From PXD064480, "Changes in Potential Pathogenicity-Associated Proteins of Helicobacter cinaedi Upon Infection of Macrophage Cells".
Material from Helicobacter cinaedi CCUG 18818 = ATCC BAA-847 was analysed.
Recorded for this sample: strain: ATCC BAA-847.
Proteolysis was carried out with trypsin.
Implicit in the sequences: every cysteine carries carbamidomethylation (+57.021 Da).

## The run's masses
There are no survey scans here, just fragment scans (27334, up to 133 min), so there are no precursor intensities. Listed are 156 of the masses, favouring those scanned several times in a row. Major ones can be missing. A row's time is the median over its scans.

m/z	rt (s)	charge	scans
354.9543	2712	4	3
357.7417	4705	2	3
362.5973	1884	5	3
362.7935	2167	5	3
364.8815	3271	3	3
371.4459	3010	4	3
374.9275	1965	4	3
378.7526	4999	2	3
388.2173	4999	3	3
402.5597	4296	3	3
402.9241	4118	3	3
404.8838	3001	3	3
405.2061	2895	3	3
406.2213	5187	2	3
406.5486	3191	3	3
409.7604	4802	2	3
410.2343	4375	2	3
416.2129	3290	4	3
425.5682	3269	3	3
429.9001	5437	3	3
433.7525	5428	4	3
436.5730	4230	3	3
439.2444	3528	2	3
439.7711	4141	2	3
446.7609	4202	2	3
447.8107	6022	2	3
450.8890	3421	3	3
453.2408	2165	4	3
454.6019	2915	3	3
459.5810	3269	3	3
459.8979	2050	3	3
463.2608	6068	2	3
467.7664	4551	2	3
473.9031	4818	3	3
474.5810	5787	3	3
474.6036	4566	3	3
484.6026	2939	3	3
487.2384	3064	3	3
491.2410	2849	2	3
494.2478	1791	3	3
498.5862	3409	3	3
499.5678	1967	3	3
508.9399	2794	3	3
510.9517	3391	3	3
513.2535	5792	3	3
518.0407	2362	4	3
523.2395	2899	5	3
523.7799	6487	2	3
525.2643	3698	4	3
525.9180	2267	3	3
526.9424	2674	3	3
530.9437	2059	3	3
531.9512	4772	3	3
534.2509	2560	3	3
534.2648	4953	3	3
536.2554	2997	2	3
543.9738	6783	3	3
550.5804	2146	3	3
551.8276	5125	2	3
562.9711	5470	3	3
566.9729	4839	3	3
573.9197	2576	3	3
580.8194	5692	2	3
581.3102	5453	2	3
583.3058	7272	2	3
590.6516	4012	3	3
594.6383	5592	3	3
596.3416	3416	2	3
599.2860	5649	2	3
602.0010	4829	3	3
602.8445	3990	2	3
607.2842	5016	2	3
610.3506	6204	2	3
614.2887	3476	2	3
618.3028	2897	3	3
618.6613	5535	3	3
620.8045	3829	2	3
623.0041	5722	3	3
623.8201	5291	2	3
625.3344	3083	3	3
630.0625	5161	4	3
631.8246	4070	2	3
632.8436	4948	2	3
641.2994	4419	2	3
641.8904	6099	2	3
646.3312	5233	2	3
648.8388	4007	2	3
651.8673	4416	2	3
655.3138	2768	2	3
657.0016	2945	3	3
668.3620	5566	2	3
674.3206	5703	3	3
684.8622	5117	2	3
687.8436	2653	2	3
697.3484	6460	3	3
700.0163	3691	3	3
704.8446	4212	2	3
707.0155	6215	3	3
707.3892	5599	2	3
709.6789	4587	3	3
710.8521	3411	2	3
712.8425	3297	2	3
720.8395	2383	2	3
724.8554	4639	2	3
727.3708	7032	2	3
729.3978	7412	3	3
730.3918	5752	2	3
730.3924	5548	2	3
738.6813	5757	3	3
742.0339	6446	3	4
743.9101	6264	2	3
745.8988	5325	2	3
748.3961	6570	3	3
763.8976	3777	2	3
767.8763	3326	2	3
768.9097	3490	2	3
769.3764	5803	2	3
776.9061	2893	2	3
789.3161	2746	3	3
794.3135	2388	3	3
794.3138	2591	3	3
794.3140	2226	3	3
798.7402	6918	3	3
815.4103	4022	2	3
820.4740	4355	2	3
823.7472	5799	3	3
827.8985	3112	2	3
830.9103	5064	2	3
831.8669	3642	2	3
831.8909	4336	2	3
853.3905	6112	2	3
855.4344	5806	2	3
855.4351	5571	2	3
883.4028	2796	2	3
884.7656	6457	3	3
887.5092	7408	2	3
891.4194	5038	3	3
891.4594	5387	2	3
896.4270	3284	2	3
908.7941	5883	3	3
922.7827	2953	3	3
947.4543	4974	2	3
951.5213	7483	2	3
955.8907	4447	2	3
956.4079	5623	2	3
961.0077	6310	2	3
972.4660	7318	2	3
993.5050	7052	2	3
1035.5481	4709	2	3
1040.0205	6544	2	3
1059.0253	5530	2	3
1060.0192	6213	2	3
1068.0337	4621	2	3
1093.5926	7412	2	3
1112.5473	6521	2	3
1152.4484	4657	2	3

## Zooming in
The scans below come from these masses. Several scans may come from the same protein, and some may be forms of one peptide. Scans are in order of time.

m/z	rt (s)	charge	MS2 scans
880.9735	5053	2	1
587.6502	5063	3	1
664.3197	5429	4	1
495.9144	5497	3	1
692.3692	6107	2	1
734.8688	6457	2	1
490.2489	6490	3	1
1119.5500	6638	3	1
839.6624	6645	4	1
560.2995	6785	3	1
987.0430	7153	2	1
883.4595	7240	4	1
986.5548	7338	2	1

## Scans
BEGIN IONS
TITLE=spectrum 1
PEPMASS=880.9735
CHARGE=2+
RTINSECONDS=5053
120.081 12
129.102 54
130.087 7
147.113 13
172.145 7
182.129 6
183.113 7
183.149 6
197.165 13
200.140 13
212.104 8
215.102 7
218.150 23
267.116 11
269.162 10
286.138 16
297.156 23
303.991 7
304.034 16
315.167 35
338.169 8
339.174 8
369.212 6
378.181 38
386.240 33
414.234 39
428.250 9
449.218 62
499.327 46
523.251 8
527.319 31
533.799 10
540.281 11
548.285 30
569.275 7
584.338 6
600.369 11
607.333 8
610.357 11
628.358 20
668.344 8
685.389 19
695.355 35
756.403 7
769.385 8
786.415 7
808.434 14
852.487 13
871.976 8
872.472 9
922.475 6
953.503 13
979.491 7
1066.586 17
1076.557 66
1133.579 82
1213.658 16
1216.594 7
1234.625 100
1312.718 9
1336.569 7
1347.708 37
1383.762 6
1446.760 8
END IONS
Peak labels:
| m/z | ion |
|---|---|
| 147.113 | y1 +K |
| 218.150 | y2 +A |
| 378.181 | y3 +C |
| 449.218 | y4 +A |
| 548.285 | y5 +V |
| 695.355 | y6 +F |
| 808.434 | y7 +I |
| 922.475 | y8 +N |
| 1076.557 | y10 +PG |
| 1133.579 | y11 +G |
| 1234.625 | y12 +T |
| 1347.708 | y13 +I |
| 200.140 | b2 +KA |
| 315.167 | b3 +D |
| 414.234 | b4 +V |
| 527.319 | b5 +I |
| 685.389 | b7 +TG |
| 953.503 | b10 +PGN |
| 1066.586 | b11 +I |
| 533.799 | b11++ |
| 1213.658 | b12 +F |
| 607.333 | b12++ |
| 1312.718 | b13 +V |
| 1383.762 | b14 +A |
| 129.102 | y1-H2O |
| 130.087 | y1-NH3 |
| 182.129 | b2-H2O |
| 183.113 | b2-NH3 |
| 297.156 | b3-H2O |
| 610.357 | b6-H2O |
| 172.145 | a2 |
| 386.240 | a4 |
| 499.327 | a5 |
| 871.976 | prec-H2O++ |
| 212.104 | int GPG |
| 215.102 | int DV |
| 286.138 | int ADV |
| 369.212 | int ITGP |
| 120.081 | Imm-F |
| 872.472 | prec-H2O++ isotope |
Possible peptides:
1) KADVITGPGNIFVACAK, probability 99%

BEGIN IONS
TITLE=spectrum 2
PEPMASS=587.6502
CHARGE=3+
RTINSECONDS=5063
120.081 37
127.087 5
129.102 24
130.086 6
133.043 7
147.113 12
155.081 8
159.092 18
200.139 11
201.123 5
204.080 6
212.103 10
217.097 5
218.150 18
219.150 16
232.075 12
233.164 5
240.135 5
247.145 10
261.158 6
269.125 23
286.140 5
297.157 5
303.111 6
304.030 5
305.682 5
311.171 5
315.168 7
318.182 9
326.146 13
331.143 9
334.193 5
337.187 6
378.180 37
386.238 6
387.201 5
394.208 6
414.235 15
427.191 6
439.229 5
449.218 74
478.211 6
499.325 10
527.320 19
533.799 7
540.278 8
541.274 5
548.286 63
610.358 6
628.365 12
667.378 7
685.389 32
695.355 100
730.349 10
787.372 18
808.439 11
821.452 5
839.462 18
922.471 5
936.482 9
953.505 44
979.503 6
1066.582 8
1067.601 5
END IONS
The same neutral mass as scan 1, in a different charge state and at about the same time. Shared peaks include scan 1's b11++, y1, y2, y3, y4, y5, y6 and y7.
Peak labels:
| m/z | ion |
|---|---|
| 147.113 | y1 +K |
| 218.150 | y2 +A |
| 378.180 | y3 +C |
| 449.218 | y4 +A |
| 548.286 | y5 +V |
| 695.355 | y6 +F |
| 808.439 | y7 +I |
| 979.503 | y9 +GN |
| 200.139 | b2 +KA |
| 315.168 | b3 +D |
| 414.235 | b4 +V |
| 527.320 | b5 +I |
| 628.365 | b6 +T |
| 685.389 | b7 +G |
| 839.462 | b9 +PG |
| 953.505 | b10 +N |
| 1066.582 | b11 +I |
| 533.799 | b11++ |
| 129.102 | y1-H2O |
| 130.086 | y1-NH3 |
| 201.123 | y2-NH3 |
| 297.157 | b3-H2O |
| 610.358 | b6-H2O |
| 305.682 | b6-H2O++ |
| 667.378 | b7-H2O |
| 334.193 | b7-H2O++ |
| 821.452 | b9-H2O |
| 936.482 | b10-NH3 |
| 386.238 | a4 |
| 499.325 | a5 |
| 127.087 | int GP-CO |
| 155.081 | int GP |
| 204.080 | int AC-CO |
| 212.103 | int GPG |
| 219.150 | int FV-CO |
| 232.075 | int AC |
| 233.164 | int IF-CO |
| 247.145 | int FV |
| 261.158 | int IF |
| 269.125 | int PGN |
| 286.140 | int ADV |
| 303.111 | int ACA |
| 318.182 | int FVA |
| 326.146 | int GPGN |
| 331.143 | int VAC |
| 478.211 | int FVAC |
| 120.081 | Imm-F |
| 133.043 | Imm-C(cam) |
Possible peptides:
1) KADVITGPGNIFVACAK, probability 99%

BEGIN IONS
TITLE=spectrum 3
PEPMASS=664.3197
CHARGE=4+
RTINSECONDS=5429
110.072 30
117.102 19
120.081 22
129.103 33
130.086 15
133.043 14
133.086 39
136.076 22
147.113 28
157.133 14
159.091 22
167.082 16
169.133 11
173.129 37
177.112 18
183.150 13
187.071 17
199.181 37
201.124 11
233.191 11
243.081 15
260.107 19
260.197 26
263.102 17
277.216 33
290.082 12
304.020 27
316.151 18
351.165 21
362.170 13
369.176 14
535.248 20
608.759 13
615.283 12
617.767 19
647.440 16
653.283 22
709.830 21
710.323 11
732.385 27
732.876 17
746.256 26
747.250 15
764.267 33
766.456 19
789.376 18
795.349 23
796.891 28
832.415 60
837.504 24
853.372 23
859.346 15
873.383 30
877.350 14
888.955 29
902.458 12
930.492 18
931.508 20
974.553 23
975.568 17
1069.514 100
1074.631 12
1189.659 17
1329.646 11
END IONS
Peak labels:
| m/z | ion |
|---|---|
| 147.113 | y1 +K |
| 260.197 | y2 +L |
| 766.456 | y7 |
| 837.504 | y8 +A |
| 974.553 | y9 +H |
| 732.385 | y13++ |
| 796.891 | y14++ +E |
| 832.415 | y15++ +A |
| 888.955 | y16++ +L |
| 260.107 | b2 +QM |
| 764.267 | b7 |
| 877.350 | b8 +I |
| 129.103 | y1-H2O |
| 130.086 | y1-NH3 |
| 243.081 | b2-NH3 |
| 746.256 | b7-H2O |
| 747.250 | b7-NH3 |
| 859.346 | b8-H2O |
| 110.072 | Imm-H |
| 133.043 | Imm-C(cam) |
Possible peptides:
1) QMGESCAILAECESLHAHAQAVLK picked at isotope +1, probability 90%

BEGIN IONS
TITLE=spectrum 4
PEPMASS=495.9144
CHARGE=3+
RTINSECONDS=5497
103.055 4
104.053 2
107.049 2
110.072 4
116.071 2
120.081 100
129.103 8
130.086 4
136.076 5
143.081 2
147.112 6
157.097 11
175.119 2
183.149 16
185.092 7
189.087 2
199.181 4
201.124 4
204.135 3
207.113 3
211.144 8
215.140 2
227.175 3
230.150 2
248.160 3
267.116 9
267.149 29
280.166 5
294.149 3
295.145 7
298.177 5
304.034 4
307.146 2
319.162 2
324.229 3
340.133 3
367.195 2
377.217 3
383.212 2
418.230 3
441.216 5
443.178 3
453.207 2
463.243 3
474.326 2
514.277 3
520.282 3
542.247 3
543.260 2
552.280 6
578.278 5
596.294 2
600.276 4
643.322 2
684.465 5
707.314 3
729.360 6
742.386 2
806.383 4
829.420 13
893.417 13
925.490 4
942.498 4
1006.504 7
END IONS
Peak labels:
| m/z | ion |
|---|---|
| 147.112 | y1 +K |
| 294.149 | y2 +M[+15.9949] |
| 441.216 | y3 +F |
| 578.278 | y4 +H |
| 707.314 | y5 +E |
| 806.383 | y6 +V |
| 893.417 | y7 +S |
| 1006.504 | y8 +L |
| 552.280 | y9++ +P |
| 295.145 | b2 +FF |
| 596.294 | b10++ |
| 129.103 | y1-H2O |
| 130.086 | y1-NH3 |
| 230.150 | y2-CH4SO |
| 377.217 | y3-CH4SO |
| 514.277 | y4-CH4SO |
| 643.322 | y5-CH4SO |
| 742.386 | y6-CH4SO |
| 829.420 | y7-CH4SO |
| 942.498 | y8-CH4SO |
| 520.282 | y9-CH4SO++ |
| 267.149 | a2 |
| 157.097 | int SP-CO |
| 183.149 | int PL-CO |
| 185.092 | int SP |
| 201.124 | int LS |
| 211.144 | int PL |
| 280.166 | int SPL-H2O |
| 298.177 | int SPL |
| 453.207 | int SVEH |
| 104.053 | Imm-M |
| 110.072 | Imm-H |
| 120.081 | Imm-F |
Possible peptides:
1) FFSPLSVEHFM[+15.9949]K picked at isotope +1, probability 99%

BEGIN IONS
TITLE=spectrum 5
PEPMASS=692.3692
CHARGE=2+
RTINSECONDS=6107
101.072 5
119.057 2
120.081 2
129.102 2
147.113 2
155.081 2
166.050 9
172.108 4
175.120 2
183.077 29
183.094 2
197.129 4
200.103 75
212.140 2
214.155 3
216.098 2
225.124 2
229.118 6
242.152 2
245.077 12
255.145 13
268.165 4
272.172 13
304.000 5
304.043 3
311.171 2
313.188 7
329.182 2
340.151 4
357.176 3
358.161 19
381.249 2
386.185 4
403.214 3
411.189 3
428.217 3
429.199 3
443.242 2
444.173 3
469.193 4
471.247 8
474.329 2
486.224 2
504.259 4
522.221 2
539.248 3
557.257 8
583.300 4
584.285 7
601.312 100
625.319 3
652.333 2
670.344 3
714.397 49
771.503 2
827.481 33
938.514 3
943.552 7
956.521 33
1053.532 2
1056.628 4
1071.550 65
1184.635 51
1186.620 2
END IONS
Peak labels:
| m/z | ion |
|---|---|
| 175.120 | y1 +R |
| 272.172 | y2 +P |
| 403.214 | y3 +M |
| 504.259 | y4 +T |
| 601.312 | y5 +P |
| 714.397 | y6 +L |
| 827.481 | y7 +I |
| 956.521 | y8 +E |
| 1071.550 | y9 +D |
| 1184.635 | y10 +I |
| 200.103 | b2 +AQ |
| 313.188 | b3 +I |
| 428.217 | b4 +D |
| 557.257 | b5 +E |
| 670.344 | b6 +I |
| 255.145 | y2-NH3 |
| 386.185 | y3-NH3 |
| 583.300 | y5-H2O |
| 584.285 | y5-NH3 |
| 938.514 | y8-H2O |
| 1053.532 | y9-H2O |
| 183.077 | b2-NH3 |
| 411.189 | b4-NH3 |
| 539.248 | b5-H2O |
| 652.333 | b6-H2O |
| 172.108 | a2 |
| 214.155 | int QI-CO |
| 229.118 | int ID |
| 242.152 | int QI |
| 245.077 | int DE |
| 340.151 | int IDE-H2O |
| 357.176 | int QID |
| 358.161 | int IDE |
| 471.247 | int IDEI |
| 101.072 | Imm-Q |
Possible peptides:
1) AQIDEILPTMPR, probability 99%
Probable second peptide in the scan: LSQLGDSPITLIK (2+), giving y1 147.113, b3 329.182, y4 474.329, y7 771.503, y9 943.552, y10 1056.628

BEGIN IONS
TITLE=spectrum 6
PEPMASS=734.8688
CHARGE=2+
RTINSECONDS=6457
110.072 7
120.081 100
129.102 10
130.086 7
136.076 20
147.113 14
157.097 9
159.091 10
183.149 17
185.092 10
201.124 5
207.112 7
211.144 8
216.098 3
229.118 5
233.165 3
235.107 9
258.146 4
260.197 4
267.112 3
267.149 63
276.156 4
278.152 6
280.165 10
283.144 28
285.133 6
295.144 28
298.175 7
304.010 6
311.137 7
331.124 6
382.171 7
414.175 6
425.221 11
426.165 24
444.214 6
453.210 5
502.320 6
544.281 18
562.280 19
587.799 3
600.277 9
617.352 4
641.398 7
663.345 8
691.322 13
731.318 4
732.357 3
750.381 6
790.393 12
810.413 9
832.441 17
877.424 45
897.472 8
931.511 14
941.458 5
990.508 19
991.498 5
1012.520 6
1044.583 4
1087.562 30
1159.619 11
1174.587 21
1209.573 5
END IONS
Peak labels:
| m/z | ion |
|---|---|
| 147.113 | y1 +K |
| 278.152 | y2 +M |
| 425.221 | y3 +F |
| 562.280 | y4 +H |
| 691.322 | y5 +E |
| 790.393 | y6 +V |
| 877.424 | y7 +S |
| 990.508 | y8 +L |
| 1087.562 | y9 +P |
| 544.281 | y9++ |
| 1174.587 | y10 +S |
| 587.799 | y10++ |
| 295.144 | b2 +FF |
| 382.171 | b3 +S |
| 129.102 | y1-H2O |
| 130.086 | y1-NH3 |
| 267.149 | a2 |
| 157.097 | int SP-CO |
| 183.149 | int PL-CO |
| 185.092 | int SP |
| 201.124 | int LS |
| 207.112 | int FS-CO |
| 211.144 | int PL |
| 229.118 | int VE |
| 235.107 | int FS |
| 280.165 | int SPL-H2O |
| 285.133 | int HF |
| 298.175 | int SPL |
| 414.175 | int EHF |
| 453.210 | int SVEH |
| 663.345 | int PLSVEH |
| 110.072 | Imm-H |
| 120.081 | Imm-F |
Possible peptides:
1) FFSPLSVEHFMK, probability 99%
Probable second peptide in the scan: FYDIVSQDLIEK (2+), giving y2 276.156, b2 311.137, b3 426.165, y4 502.320, y5 617.352, y7 832.441, y8 931.511, y10 1159.619

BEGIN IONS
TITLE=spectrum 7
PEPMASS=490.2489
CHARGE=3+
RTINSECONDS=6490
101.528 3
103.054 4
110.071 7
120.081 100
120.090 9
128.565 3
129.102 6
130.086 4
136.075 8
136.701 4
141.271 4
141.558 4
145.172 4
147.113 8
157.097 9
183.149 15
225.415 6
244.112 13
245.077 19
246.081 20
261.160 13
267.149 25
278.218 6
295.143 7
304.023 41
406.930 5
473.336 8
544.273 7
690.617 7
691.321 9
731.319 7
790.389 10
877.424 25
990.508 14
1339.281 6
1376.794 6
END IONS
Same neutral mass as scan 6, at another charge. Recurring here: that scan's b2, y1, y5, y6, y7 and y8.
Peak labels:
| m/z | ion |
|---|---|
| 147.113 | y1 +K |
| 691.321 | y5 |
| 790.389 | y6 +V |
| 877.424 | y7 +S |
| 990.508 | y8 +L |
| 295.143 | b2 +FF |
| 129.102 | y1-H2O |
| 130.086 | y1-NH3 |
| 544.273 | y4-H2O |
| 267.149 | a2 |
| 110.071 | Imm-H |
| 120.081 | Imm-F |
Possible peptides:
1) FFSPLSVEHFMK, probability 99%

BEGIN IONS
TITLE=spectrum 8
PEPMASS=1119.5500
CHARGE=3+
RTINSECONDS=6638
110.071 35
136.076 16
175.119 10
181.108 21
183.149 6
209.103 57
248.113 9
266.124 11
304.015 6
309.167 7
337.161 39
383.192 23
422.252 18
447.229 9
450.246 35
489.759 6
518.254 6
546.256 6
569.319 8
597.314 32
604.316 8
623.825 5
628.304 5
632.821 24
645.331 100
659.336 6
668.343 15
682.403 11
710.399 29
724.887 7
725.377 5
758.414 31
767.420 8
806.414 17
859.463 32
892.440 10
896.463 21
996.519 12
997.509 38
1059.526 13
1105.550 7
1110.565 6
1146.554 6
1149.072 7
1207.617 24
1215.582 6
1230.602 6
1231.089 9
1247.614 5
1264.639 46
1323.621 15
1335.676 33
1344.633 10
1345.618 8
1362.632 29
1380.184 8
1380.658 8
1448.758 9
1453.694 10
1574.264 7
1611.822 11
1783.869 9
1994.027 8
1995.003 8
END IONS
Peak labels:
| m/z | ion |
|---|---|
| 175.119 | y1 +R |
| 447.229 | y5 |
| 645.331 | y7 +PT |
| 758.414 | y8 +L |
| 859.463 | y9 +T |
| 996.519 | y10 +H |
| 1110.565 | y11 +N |
| 1207.617 | y12 +P |
| 604.316 | y12++ |
| 1264.639 | y13 +G |
| 632.821 | y13++ |
| 1335.676 | y14 +A |
| 668.343 | y14++ |
| 1448.758 | y15 +L |
| 724.887 | y15++ |
| 1611.822 | y16 +Y |
| 806.414 | y16++ |
| 1783.869 | y18 +GD |
| 892.440 | y18++ |
| 997.509 | y20++ +PI |
| 1105.550 | y22++ +SE |
| 1149.072 | y23++ +S |
| 1230.602 | y24++ +Y |
| 1323.621 | y26++ +GE |
| 1453.694 | y28++ +FL |
| 1574.264 | y31++ +GAI |
| 209.103 | b2 +HA |
| 266.124 | b3 +G |
| 337.161 | b4 +A |
| 450.246 | b5 +I |
| 597.314 | b6 +F |
| 710.399 | b7 +L |
| 767.420 | b8 +G |
| 896.463 | b9 +E |
| 1059.526 | b10 +Y |
| 1146.554 | b11 +S |
| 1362.632 | b13 +SE |
| 628.304 | y7-NH3 |
| 489.759 | y10-H2O++ |
| 1247.614 | y13-NH3 |
| 659.336 | y14-H2O++ |
| 248.113 | b3-H2O |
| 1215.582 | b12-H2O |
| 1344.633 | b13-H2O |
| 181.108 | a2 |
| 309.167 | a4 |
| 422.252 | a5 |
| 569.319 | a6 |
| 682.403 | a7 |
| 383.192 | int PIGD |
| 546.256 | int PIGDY |
| 110.071 | Imm-H |
| 136.076 | Imm-Y |
Possible peptides:
1) HAGAIFLGEYSSEPIGDYLAGPNHTLPTGGSAR picked at isotope +1, probability 99%

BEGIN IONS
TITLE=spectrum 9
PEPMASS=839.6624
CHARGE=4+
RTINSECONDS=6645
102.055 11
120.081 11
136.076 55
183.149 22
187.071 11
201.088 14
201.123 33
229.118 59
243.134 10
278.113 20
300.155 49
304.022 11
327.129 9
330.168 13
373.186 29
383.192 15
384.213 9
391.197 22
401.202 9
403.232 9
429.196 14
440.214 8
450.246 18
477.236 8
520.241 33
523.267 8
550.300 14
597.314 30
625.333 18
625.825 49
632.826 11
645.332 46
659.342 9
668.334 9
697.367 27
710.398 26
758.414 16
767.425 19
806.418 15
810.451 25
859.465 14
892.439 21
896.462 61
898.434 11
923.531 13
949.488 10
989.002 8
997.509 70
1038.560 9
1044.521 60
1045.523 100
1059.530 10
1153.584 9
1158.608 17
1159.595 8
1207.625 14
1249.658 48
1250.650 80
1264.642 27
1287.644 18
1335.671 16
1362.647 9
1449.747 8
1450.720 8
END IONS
Peak labels:
| m/z | ion |
|---|---|
| 645.332 | y7 |
| 758.414 | y8 +L |
| 859.465 | y9 +T |
| 1207.625 | y12 +PNH |
| 1264.642 | y13 +G |
| 632.826 | y13++ |
| 1335.671 | y14 +A |
| 668.334 | y14++ |
| 806.418 | y16++ +YL |
| 892.439 | y18++ +GD |
| 997.509 | y20++ +PI |
| 450.246 | b5 |
| 597.314 | b6 +F |
| 710.398 | b7 +L |
| 767.425 | b8 +G |
| 384.213 | b8++ |
| 896.462 | b9 +E |
| 1059.530 | b10 +Y |
| 1362.647 | b13 +SSE |
| 373.186 | y4-NH3 |
| 659.342 | y14-H2O++ |
| 989.002 | y20-NH3++ |
| 383.192 | int PIGD |
| 102.055 | Imm-E |
| 120.081 | Imm-F |
| 136.076 | Imm-Y |
Possible peptides:
1) HAGAIFLGEYSSEPIGDYLAGPNHTLPTGGSAR, probability 90%
Probable second peptide in the scan: VEAEPNDIIFFGAGAK (2+), giving b2 229.118, b3 300.155, y5 403.232, b4 429.196, y6 550.300, y7 697.367, y8 810.451, y9 923.531, y10 1038.560, y12 1249.658, y14 1449.747

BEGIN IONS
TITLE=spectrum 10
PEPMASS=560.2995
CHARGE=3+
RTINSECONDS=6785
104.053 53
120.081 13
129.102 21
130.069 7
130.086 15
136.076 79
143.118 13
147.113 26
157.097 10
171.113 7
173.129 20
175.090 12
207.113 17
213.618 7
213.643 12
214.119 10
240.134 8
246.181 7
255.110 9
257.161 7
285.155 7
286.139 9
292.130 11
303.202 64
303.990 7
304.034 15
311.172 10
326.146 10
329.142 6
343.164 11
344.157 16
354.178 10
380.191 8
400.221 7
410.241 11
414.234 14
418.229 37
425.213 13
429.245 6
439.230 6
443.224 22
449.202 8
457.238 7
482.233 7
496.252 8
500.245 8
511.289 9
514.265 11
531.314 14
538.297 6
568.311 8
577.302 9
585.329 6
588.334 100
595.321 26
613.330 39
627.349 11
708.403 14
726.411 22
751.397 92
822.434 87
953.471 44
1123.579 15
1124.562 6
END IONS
Peak labels:
| m/z | ion |
|---|---|
| 147.113 | y1 +K |
| 246.181 | y2 +V |
| 303.202 | y3 +G |
| 418.229 | y4 +D |
| 531.314 | y5 +I |
| 588.334 | y6 +G |
| 751.397 | y7 +Y |
| 822.434 | y8 +A |
| 953.471 | y9 +M |
| 1123.579 | y11 +GL |
| 157.097 | b2 +VG |
| 214.119 | b3 +G |
| 285.155 | b4 +A |
| 443.224 | b6 +SA |
| 613.330 | b8 +IG |
| 726.411 | b9 +L |
| 130.086 | y1-NH3 |
| 400.221 | y4-H2O |
| 354.178 | b5-H2O |
| 425.213 | b6-H2O |
| 538.297 | b7-H2O |
| 595.321 | b8-H2O |
| 708.403 | b9-H2O |
| 129.102 | a2 |
| 257.161 | a4 |
| 143.118 | int IG-CO |
| 171.113 | int IG |
| 286.139 | int GID |
| 292.130 | int AYG |
| 343.164 | int GIDG |
| 449.202 | int YGID |
| 104.053 | Imm-M |
| 136.076 | Imm-Y |
Possible peptides:
1) VGGASAIGLMAYGIDGVK, probability 99%

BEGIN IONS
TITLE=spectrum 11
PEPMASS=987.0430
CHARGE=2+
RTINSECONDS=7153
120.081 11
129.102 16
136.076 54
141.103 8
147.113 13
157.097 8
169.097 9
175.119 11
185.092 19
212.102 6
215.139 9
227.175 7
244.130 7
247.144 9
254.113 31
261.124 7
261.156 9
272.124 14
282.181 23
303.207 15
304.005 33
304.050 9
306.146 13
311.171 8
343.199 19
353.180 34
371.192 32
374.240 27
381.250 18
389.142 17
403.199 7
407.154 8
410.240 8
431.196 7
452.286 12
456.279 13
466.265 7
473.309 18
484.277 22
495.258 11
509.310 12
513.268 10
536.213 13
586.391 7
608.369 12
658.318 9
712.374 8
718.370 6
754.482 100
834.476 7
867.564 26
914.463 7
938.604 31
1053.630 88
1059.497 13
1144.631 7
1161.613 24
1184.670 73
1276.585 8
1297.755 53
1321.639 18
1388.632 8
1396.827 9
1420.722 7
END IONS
Peak labels:
| m/z | ion |
|---|---|
| 147.113 | y1 +K |
| 303.207 | y3 +GV |
| 374.240 | y4 +A |
| 473.309 | y5 +V |
| 586.391 | y6 +I |
| 754.482 | y8 +PA |
| 867.564 | y9 +I |
| 938.604 | y10 +A |
| 1053.630 | y11 +N[+0.9840] |
| 1184.670 | y12 +M |
| 1297.755 | y13 +L |
| 1396.827 | y14 +V |
| 834.476 | y17++ +PSS |
| 306.146 | b3 +AAY |
| 403.199 | b4 +P |
| 129.102 | y1-H2O |
| 456.279 | y5-NH3 |
| 658.318 | b7-H2O |
| 141.103 | int PA-CO |
| 157.097 | int GV |
| 169.097 | int PA |
| 185.092 | int PS |
| 254.113 | int PSS-H2O |
| 261.124 | int YP |
| 272.124 | int PSS |
| 282.181 | int AIP |
| 371.192 | int PSSV |
| 381.250 | int PAIV |
| 431.196 | int LMN[+0.9840]A |
| 452.286 | int PAIVA |
| 484.277 | int PSSVL |
| 509.310 | int PAIVAG |
| 136.076 | Imm-Y |
Possible peptides:
1) AAYPSSVLMN[+0.9840]AIPAIVAGVK, probability 99%

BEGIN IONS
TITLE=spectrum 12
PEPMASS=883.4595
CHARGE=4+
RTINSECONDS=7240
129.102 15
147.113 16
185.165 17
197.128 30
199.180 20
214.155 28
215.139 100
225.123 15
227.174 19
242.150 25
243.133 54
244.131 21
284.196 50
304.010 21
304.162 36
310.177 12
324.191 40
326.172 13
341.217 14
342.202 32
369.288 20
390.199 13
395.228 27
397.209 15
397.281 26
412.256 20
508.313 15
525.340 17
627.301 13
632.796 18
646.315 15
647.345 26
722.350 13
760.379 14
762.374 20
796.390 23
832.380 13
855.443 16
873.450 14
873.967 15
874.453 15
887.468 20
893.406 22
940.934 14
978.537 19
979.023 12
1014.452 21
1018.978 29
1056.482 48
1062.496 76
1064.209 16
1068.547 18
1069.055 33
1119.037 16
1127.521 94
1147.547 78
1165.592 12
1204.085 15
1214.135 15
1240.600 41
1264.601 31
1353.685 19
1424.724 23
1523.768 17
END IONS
Peak labels:
| m/z | ion |
|---|---|
| 147.113 | y1 +K |
| 310.177 | y2 +Y |
| 397.209 | y3 +S |
| 627.301 | y5 +TE |
| 1014.452 | y8 +CNI |
| 1127.521 | y9 +L |
| 1264.601 | y10 +H |
| 632.796 | y10++ |
| 760.379 | y13++ +AAL |
| 873.450 | y15++ +LL |
| 978.537 | y17++ +PL |
| 887.468 | y23+++ |
| 243.133 | b2 +EI |
| 342.202 | b3 +V |
| 129.102 | y1-H2O |
| 225.123 | b2-H2O |
| 324.191 | b3-H2O |
| 722.350 | b13-NH3++ |
| 1068.547 | b20-NH3++ |
| 215.139 | a2 |
| 1069.055 | b20-NH3++ isotope |
Possible peptides:
1) EIVLCSPAPHNELNPLLLAALHLCNITESYK picked at isotope +1, probability 35%
2) EIVLCSPAPHN[+0.9840]ELNPLLLAALHLCNITESYK, probability 30%
3) EIVLCSPAPHNELN[+0.9840]PLLLAALHLCNITESYK, probability 25%
A deamidated peptide is hard to tell from a heavier isotope of the unmodified one.

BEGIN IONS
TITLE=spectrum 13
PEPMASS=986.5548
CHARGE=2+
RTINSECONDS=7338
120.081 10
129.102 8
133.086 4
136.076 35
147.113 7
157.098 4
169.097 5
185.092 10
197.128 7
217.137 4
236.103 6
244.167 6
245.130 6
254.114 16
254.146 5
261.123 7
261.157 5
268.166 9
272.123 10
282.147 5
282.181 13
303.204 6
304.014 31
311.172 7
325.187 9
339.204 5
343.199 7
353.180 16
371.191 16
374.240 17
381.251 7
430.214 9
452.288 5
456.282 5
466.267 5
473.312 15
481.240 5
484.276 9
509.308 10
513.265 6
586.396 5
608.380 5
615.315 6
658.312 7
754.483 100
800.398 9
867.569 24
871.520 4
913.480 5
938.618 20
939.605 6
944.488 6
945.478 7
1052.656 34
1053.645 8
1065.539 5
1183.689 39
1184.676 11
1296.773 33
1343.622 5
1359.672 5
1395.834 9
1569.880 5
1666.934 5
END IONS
Against scan 11, this peptide measures about 0.98 Da lighter. The peaks in common include scan 11's y1, y3, y4, y5, y6, y8, y9 and y10. Shifted by that mass: that scan's y11 to 1052.656, y12 to 1183.689, y13 to 1296.773, y14 to 1395.834.
Peak labels:
| m/z | ion |
|---|---|
| 147.113 | y1 +K |
| 303.204 | y3 +GV |
| 374.240 | y4 +A |
| 473.312 | y5 +V |
| 586.396 | y6 +I |
| 754.483 | y8 +PA |
| 867.569 | y9 +I |
| 938.618 | y10 +A |
| 1052.656 | y11 +N |
| 1183.689 | y12 +M |
| 1296.773 | y13 +L |
| 1395.834 | y14 +V |
| 1569.880 | y16 +SS |
| 1666.934 | y17 +P |
| 129.102 | y1-H2O |
| 456.282 | y5-NH3 |
| 658.312 | b7-H2O |
| 157.098 | int GV |
| 169.097 | int PA |
| 185.092 | int PS |
| 254.114 | int PSS-H2O |
| 261.123 | int YP |
| 272.123 | int PSS |
| 282.181 | int AIP |
| 371.191 | int PSSV |
| 381.251 | int PAIV |
| 430.214 | int LMNA |
| 452.288 | int PAIVA |
| 484.276 | int PSSVL |
| 509.308 | int PAIVAG |
| 615.315 | int PSSVLM |
| 136.076 | Imm-Y |
Possible peptides:
1) AAYPSSVLMNAIPAIVAGVK, probability 99%

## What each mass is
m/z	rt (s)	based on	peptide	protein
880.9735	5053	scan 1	KADVITGPGNIFVACAK	hisD
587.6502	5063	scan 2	KADVITGPGNIFVACAK	hisD
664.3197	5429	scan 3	QMGESCAILAECESLHAHAQAVLK picked at isotope +1	hisD
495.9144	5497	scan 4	FFSPLSVEHFM[+15.9949]K picked at isotope +1	hisD
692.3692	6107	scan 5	AQIDEILPTMPR	hisD
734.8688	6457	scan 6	FFSPLSVEHFMK	hisD
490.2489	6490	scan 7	FFSPLSVEHFMK	hisD
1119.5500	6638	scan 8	HAGAIFLGEYSSEPIGDYLAGPNHTLPTGGSAR picked at isotope +1	hisD
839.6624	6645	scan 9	HAGAIFLGEYSSEPIGDYLAGPNHTLPTGGSAR	hisD
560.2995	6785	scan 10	VGGASAIGLMAYGIDGVK	hisD
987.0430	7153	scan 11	AAYPSSVLMN[+0.9840]AIPAIVAGVK	hisD
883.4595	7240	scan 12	EIVLCSPAPHNELNPLLLAALHLCNITESYK picked at isotope +1 (uncertain)	hisD
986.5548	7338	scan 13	AAYPSSVLMNAIPAIVAGVK	hisD

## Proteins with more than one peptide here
- Scans 1, 2, 3, 4, 5, 6, 7, 8, 9, 10, 11, 12 and 13: 8 peptides of Histidinol dehydrogenase (hisD, A0AAI8QGV1). These scans cover residues 136-221, 283-294, 345-389 and 403-426 of its 433 residues.